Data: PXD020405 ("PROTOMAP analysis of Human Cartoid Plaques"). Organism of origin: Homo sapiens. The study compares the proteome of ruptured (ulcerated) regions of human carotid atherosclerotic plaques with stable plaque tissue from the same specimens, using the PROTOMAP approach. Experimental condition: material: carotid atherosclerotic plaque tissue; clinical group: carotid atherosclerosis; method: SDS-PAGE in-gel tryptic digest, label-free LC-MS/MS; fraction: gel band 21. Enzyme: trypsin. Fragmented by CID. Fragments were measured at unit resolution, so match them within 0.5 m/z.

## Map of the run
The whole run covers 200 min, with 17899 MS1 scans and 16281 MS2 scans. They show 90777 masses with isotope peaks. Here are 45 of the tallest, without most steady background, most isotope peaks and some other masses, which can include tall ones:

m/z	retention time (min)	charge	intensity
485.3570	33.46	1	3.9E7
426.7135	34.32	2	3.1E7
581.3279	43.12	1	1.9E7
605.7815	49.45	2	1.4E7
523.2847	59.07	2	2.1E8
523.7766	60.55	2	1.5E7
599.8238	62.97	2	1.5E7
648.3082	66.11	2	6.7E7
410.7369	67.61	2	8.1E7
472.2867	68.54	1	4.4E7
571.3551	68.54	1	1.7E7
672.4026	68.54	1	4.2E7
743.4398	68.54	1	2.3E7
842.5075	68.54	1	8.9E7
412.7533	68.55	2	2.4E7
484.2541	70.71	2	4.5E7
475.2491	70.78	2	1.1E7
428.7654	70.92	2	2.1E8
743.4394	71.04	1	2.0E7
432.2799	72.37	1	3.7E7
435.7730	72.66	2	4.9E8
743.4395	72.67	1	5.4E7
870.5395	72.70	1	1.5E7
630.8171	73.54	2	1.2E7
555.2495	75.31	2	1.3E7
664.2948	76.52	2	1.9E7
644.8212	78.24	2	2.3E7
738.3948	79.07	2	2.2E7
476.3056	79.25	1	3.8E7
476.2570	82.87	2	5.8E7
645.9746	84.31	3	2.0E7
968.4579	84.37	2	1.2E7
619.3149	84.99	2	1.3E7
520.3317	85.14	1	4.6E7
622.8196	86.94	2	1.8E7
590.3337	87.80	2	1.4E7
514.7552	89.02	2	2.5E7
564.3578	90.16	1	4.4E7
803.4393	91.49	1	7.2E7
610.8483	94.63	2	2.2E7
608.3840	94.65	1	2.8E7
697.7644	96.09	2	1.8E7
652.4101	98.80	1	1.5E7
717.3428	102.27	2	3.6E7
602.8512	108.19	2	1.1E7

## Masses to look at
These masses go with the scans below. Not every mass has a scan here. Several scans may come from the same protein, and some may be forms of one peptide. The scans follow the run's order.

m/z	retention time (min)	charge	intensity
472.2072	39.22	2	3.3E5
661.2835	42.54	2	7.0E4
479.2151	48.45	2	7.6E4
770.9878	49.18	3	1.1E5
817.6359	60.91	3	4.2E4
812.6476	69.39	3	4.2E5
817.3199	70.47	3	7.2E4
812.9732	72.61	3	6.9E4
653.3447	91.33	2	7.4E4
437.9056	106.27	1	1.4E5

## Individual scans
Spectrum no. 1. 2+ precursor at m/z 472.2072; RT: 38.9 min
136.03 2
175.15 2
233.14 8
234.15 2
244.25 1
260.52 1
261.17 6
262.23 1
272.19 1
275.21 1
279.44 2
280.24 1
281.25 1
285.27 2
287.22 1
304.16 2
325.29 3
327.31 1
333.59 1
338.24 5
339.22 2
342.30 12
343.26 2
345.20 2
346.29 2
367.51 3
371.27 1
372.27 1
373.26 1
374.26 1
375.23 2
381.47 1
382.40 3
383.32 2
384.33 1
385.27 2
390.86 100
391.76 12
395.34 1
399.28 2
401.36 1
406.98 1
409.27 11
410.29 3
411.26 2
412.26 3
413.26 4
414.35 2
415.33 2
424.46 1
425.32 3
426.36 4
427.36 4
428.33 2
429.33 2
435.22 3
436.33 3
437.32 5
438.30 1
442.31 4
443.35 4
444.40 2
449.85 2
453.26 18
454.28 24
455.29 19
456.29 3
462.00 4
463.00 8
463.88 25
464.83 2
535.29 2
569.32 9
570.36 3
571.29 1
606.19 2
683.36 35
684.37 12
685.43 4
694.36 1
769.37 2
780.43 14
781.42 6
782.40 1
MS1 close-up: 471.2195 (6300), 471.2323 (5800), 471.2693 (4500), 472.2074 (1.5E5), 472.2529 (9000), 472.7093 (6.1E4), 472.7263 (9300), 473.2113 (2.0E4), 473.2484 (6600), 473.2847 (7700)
Fragment assignments: 175.15 -> y1 +R | 338.24 -> y2 +Y | 409.27 -> y3 +A | 569.32 -> y4 +C[+57.0215] | 683.36 -> y5 +N | 342.30 -> y5²⁺ | 780.43 -> y6 +P | 390.86 -> y6²⁺ | 261.17 -> b2 +YP | 375.23 -> b3 +N | 769.37 -> b6 +C[+57.0215]AY | 233.14 -> a2 | 410.29 -> y3 M+1 | 570.36 -> y4 M+1 | 684.37 -> y5 M+1 | 781.42 -> y6 M+1
Peptide: YPNC[+57.0215]AYR 0.99

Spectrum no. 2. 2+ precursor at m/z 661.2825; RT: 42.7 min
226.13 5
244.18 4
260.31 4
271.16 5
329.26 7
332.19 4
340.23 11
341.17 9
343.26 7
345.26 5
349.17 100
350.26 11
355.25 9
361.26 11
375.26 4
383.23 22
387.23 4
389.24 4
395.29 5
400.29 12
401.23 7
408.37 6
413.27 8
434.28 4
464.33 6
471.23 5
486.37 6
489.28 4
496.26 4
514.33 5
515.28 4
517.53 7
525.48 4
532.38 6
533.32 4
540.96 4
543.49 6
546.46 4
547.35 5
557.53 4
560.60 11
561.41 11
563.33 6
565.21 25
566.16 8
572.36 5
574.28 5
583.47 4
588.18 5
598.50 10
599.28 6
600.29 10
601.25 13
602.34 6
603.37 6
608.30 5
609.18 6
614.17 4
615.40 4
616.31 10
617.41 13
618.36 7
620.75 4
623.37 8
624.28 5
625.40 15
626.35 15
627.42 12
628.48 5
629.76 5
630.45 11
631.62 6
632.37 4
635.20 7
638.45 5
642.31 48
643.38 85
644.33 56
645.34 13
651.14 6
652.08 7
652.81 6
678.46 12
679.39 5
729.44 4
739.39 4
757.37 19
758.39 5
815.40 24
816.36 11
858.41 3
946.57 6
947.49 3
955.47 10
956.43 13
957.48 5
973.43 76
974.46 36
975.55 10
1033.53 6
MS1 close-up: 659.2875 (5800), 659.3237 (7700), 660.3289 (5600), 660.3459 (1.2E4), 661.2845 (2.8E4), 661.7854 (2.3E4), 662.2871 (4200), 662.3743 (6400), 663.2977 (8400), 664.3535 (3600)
Fragment assignments: 349.17 -> y2 +C[+57.0215]R[+14.0157] | 464.33 -> y3 +D | 565.21 -> y4 +T | 678.46 -> y5 +I | 815.40 -> y6 +H | 1033.53 -> y8 +SM | 757.37 -> b7 | 858.41 -> b8 +T | 973.43 -> b9 +D | 332.19 -> y2-NH3 | 271.16 -> b3-H2O | 489.28 -> b5-H2O | 626.35 -> b6-H2O | 739.39 -> b7-H2O | 955.47 -> b9-H2O | 956.43 -> b9-NH3 | 616.31 -> a6 | 350.26 -> y2 M+1 | 566.16 -> y4 M+1 | 679.39 -> y5 M+1 | 758.39 -> b7 M+1 | 816.36 -> y6 M+1 | 957.48 -> b9-NH3 M+1 | 974.46 -> b9 M+1
Peptide: SNSSMHITDC[+57.0215]R[+14.0157] 0.90

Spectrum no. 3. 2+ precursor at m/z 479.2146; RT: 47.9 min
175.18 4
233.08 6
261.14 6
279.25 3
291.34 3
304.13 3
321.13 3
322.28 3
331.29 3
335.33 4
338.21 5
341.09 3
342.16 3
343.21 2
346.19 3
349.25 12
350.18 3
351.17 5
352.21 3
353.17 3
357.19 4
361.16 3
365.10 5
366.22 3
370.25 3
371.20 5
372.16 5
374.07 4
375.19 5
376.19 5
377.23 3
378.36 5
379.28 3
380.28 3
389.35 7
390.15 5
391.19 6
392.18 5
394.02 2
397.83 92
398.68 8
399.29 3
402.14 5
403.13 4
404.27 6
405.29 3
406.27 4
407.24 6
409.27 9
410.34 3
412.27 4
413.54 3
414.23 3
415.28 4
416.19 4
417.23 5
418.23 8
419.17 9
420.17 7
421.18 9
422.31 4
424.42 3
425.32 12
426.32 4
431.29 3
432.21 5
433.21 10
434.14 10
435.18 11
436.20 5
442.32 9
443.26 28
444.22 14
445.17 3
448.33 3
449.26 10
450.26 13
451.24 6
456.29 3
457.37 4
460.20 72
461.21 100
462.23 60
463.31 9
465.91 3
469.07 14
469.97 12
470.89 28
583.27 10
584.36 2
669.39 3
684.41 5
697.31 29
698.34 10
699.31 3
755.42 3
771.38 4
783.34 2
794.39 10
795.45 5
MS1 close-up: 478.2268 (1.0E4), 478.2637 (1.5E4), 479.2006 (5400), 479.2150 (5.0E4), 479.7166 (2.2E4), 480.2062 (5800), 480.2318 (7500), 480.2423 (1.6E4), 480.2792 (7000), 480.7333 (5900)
Relative to scan 1, the neutral mass is about 14.01 Da heavier. The peaks in common include that scan's b2, b3, y1, y2 and y3. Shifted by that mass, divided by the ion's charge: scan 1's b6 to 783.34, y4 to 583.27, y5 to 697.31, y5²⁺ to 349.25, y6 to 794.39.
Fragment assignments: 175.18 -> y1 +R | 338.21 -> y2 +Y | 409.27 -> y3 +A | 583.27 -> y4 +C[+71.0371] | 697.31 -> y5 +N | 349.25 -> y5²⁺ | 794.39 -> y6 +P | 397.83 -> y6²⁺ | 261.14 -> b2 +YP | 375.19 -> b3 +N | 783.34 -> b6 +C[+71.0371]AY | 357.19 -> b3-H2O | 410.34 -> y3 M+1 | 584.36 -> y4 M+1 | 698.34 -> y5 M+1 | 795.45 -> y6 M+1
Peptide: YPNC[+71.0371]AYR 0.90

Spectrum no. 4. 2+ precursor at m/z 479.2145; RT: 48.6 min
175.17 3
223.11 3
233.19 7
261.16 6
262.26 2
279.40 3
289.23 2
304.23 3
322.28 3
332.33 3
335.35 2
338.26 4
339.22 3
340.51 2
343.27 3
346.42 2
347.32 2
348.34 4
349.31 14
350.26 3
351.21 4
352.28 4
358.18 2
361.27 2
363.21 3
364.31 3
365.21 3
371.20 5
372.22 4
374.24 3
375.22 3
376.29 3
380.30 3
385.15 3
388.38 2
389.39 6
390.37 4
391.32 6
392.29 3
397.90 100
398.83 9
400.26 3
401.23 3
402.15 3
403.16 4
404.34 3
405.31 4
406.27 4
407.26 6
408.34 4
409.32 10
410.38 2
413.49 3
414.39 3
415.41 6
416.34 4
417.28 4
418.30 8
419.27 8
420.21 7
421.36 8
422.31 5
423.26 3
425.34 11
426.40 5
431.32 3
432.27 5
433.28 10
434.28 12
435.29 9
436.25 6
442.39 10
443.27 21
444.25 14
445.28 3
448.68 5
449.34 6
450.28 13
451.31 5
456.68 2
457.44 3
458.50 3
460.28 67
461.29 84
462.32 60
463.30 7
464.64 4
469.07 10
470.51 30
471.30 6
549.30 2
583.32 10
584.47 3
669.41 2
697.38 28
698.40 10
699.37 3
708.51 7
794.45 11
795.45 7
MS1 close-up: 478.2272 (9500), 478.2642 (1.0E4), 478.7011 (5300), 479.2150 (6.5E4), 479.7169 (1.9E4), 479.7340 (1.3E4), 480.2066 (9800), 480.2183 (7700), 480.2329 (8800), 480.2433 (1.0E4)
Same precursor as scan 3. Shared peaks include that scan's y1, y2, y3, y4, y5, y5²⁺, y6 and y6²⁺.
Fragment assignments: 175.17 -> y1 +R | 338.26 -> y2 +Y | 409.32 -> y3 +A | 583.32 -> y4 +C[+71.0371] | 697.38 -> y5 +N | 349.31 -> y5²⁺ | 794.45 -> y6 +P | 397.90 -> y6²⁺ | 261.16 -> b2 +YP | 375.22 -> b3 +N | 549.30 -> b4 +C[+71.0371] | 358.18 -> b3-NH3 | 233.19 -> a2 | 347.32 -> a3 | 470.51 -> precursor-H2O²⁺ | 410.38 -> y3 M+1 | 584.47 -> y4 M+1 | 698.40 -> y5 M+1 | 795.45 -> y6 M+1
Peptide: YPNC[+71.0371]AYR 0.90

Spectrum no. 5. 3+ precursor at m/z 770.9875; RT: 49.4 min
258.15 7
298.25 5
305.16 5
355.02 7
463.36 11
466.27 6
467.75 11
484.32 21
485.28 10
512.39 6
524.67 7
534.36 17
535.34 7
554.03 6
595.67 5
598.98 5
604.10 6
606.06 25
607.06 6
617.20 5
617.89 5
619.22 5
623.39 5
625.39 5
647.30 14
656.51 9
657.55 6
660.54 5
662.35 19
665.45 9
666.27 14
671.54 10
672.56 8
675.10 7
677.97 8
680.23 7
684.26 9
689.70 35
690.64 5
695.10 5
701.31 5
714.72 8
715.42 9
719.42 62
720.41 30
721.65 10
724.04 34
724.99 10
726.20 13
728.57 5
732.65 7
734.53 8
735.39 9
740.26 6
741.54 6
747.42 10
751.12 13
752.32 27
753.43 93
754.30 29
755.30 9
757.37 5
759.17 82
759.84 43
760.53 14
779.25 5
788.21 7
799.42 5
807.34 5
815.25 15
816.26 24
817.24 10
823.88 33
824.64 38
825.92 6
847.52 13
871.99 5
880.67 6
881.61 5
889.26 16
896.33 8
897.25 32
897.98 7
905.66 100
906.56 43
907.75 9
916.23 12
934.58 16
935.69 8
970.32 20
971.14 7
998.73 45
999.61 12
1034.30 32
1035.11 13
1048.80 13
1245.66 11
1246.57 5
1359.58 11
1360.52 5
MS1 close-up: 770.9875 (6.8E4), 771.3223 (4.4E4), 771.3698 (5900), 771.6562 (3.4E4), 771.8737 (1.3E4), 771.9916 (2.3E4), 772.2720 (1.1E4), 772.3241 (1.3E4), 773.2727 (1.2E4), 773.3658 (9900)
Fragment assignments: no ion series assigned
Peptide: unidentified

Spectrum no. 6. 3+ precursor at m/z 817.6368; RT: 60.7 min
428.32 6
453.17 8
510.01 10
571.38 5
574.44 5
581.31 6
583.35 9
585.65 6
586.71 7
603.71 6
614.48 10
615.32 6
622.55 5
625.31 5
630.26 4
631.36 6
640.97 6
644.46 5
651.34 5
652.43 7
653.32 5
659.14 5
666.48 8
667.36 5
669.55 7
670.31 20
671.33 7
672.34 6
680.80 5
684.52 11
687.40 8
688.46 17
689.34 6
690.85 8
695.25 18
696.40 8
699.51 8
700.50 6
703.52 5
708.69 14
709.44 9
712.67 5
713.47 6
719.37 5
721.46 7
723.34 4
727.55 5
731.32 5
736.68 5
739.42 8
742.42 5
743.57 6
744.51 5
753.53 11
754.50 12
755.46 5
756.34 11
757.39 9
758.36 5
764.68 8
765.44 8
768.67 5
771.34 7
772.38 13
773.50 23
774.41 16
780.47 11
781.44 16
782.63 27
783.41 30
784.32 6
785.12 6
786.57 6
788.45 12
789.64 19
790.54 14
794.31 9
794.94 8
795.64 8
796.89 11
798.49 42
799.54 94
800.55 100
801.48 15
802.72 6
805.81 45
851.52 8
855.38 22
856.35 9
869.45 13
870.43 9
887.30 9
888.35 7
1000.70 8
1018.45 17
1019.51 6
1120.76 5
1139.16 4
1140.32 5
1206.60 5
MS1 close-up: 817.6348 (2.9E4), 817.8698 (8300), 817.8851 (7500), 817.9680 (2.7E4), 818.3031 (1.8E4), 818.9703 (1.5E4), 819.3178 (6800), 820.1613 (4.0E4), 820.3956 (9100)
Fragment assignments: 453.17 -> y3 +M[+15.9949]MR | 695.25 -> y5 +NQ | 855.38 -> y6 +C[+57.0215] | 1018.45 -> y7 +Y | 510.01 -> y7²⁺ | 1206.60 -> y9 +ST | 800.55 -> b7 | 887.30 -> b8 +S | 798.49 -> b15²⁺ | 614.48 -> b12-H2O²⁺ | 696.40 -> y5 M+1 | 801.48 -> b7 M+1 | 856.35 -> y6 M+1 | 1019.51 -> y7 M+1
Peptide: [-17.0265]-QHM[+15.9949]DSDSSPSSSSTYC[+57.0215]NQM[+15.9949]MR 0.55 or [-17.0265]-QHM[+15.9949]DSDSSPSSSSTYC[+57.0215]NQMM[+15.9949]R 0.45

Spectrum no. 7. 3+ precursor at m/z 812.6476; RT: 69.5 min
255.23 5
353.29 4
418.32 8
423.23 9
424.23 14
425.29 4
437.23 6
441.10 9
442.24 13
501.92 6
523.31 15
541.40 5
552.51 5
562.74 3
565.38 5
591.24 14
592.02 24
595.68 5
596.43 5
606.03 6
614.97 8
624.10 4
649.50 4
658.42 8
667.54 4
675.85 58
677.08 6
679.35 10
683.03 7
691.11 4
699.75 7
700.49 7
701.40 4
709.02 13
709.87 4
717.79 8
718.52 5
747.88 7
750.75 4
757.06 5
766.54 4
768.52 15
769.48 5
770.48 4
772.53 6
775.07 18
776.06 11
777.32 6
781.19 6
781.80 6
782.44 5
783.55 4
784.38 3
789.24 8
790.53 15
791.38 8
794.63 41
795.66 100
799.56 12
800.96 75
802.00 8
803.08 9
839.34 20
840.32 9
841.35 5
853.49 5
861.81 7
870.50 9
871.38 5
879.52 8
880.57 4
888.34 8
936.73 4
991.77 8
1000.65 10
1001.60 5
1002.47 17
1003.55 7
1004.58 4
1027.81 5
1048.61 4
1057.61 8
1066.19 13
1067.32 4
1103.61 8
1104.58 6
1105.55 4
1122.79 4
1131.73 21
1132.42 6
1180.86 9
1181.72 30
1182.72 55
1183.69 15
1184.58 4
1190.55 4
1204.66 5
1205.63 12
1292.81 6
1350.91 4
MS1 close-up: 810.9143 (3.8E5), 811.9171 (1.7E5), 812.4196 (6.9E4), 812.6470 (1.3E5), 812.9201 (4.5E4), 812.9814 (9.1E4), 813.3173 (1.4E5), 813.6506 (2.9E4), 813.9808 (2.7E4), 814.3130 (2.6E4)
Fragment assignments: 437.23 -> y3 +MMR | 565.38 -> y4 +Q | 679.35 -> y5 +N | 839.34 -> y6 +C[+57.0215] | 1002.47 -> y7 +Y | 1103.61 -> y8 +T | 1190.55 -> y9 +S | 683.03 -> y11²⁺ +SS | 775.07 -> y13²⁺ +PS | 888.34 -> b8 | 799.56 -> b15²⁺ | 879.52 -> b16²⁺ +C[+57.0215] | 1000.65 -> b18²⁺ +NQ | 1066.19 -> b19²⁺ +M | 1131.73 -> b20²⁺ +M | 709.02 -> b14-H2O²⁺ | 790.53 -> b15-H2O²⁺ | 870.50 -> b16-H2O²⁺ or b8-H2O | 840.32 -> y6 M+1 | 1003.55 -> y7 M+1 | 1104.58 -> y8 M+1
Peptide: QHMDSDSSPSSSSTYC[+57.0215]NQMMR 0.99

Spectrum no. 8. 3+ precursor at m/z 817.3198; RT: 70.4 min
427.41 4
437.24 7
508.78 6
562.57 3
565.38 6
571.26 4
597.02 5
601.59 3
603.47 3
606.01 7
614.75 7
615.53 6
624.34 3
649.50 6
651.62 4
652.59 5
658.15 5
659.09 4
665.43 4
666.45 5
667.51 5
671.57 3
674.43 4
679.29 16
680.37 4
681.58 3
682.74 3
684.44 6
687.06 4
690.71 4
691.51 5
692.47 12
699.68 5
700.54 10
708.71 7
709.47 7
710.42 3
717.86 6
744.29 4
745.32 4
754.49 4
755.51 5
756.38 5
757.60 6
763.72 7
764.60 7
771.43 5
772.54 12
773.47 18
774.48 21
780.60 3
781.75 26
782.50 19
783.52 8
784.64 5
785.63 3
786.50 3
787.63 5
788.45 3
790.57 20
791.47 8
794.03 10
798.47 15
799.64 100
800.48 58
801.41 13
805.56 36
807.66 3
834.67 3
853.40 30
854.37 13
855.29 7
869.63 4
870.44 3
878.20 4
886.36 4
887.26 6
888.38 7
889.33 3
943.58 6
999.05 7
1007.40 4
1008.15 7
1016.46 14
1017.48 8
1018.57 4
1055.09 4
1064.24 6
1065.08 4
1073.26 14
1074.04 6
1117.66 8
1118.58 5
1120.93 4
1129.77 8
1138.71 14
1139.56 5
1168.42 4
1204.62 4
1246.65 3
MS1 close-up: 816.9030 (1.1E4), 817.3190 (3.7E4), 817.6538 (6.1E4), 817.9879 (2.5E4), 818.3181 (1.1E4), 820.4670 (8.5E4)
Compared with scan 7, this peptide measures about 14.02 Da heavier. The peaks in common include that scan's b8, b15²⁺, y3, y4 and y5. Moved by the same mass, divided by the ion's charge: scan 7's b19²⁺ to 1073.26, b20²⁺ to 1138.71, y6 to 853.40, y7 to 1016.46, y8 to 1117.66.
Fragment assignments: 437.24 -> y3 +MMR | 565.38 -> y4 +Q | 679.29 -> y5 +N | 853.40 -> y6 +C[+71.0371] | 1016.46 -> y7 +Y | 1117.66 -> y8 +T | 1204.62 -> y9 +S | 781.75 -> y13²⁺ | 888.38 -> b8 | 1246.65 -> b12 | 799.64 -> b15²⁺ +STY | 1073.26 -> b19²⁺ | 1138.71 -> b20²⁺ +M | 790.57 -> b15-H2O²⁺ | 680.37 -> y5 M+1 | 854.37 -> y6 M+1 | 889.33 -> b8 M+1 | 1017.48 -> y7 M+1 | 1118.58 -> y8 M+1
Peptide: QHMDSDSSPSSSSTYC[+71.0371]NQMMR 0.90

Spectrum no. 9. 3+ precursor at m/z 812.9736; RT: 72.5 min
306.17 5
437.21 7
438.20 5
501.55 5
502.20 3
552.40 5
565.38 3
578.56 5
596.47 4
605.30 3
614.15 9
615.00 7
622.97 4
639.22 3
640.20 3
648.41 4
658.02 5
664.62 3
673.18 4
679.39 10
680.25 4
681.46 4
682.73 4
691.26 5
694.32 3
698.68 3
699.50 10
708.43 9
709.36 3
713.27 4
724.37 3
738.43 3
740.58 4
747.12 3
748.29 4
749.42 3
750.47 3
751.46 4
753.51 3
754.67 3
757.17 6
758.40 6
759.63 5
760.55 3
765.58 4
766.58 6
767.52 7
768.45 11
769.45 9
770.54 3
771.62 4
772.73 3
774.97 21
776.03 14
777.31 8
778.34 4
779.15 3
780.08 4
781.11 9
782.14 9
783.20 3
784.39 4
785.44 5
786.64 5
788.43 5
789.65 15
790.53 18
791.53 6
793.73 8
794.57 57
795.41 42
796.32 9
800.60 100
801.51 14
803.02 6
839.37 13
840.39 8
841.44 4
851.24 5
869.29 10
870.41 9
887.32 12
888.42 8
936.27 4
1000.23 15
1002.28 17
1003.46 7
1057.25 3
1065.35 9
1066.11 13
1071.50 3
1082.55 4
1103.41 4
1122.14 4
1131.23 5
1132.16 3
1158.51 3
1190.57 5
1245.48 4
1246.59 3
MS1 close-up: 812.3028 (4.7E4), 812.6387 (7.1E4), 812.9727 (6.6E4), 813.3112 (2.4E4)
Fragment assignments: 306.17 -> y2 +MR | 437.21 -> y3 +M | 565.38 -> y4 +Q | 679.39 -> y5 +N | 839.37 -> y6 +C[+57.0215] | 1002.28 -> y7 +Y | 1103.41 -> y8 +T | 1190.57 -> y9 +S | 774.97 -> y13²⁺ | 1000.23 -> b18²⁺ | 1066.11 -> b19²⁺ +M | 790.53 -> b15-H2O²⁺ | 680.25 -> y5 M+1 | 840.39 -> y6 M+1 | 1003.46 -> y7 M+1
Peptide: QHMDSDSSPSSSSTYC[+57.0215]NQMMR selected as M+1 0.90

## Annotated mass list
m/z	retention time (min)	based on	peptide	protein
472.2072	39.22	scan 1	YPNC[+57.0215]AYR	RNASE1
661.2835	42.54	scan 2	SNSSMHITDC[+57.0215]R[+14.0157]	RNASE1
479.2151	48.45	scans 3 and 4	YPNC[+71.0371]AYR	RNASE1
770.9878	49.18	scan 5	unlabelled	-
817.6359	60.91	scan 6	[-17.0265]-QHM[+15.9949]DSDSSPSSSSTYC[+57.0215]NQM[+15.9949]MR (site uncertain)	RNASE1
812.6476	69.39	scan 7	QHMDSDSSPSSSSTYC[+57.0215]NQMMR	RNASE1
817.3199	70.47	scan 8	QHMDSDSSPSSSSTYC[+71.0371]NQMMR	RNASE1
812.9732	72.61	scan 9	QHMDSDSSPSSSSTYC[+57.0215]NQMMR selected as M+1	RNASE1
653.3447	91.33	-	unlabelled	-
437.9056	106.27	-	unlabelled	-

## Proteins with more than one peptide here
- Scans 1, 2, 3, 4, 6, 7, 8 and 9: 3 peptides of Ribonuclease pancreatic (RNASE1, P07998). These scans cover residues 39-59, 103-113 and 120-126 of its 156 residues.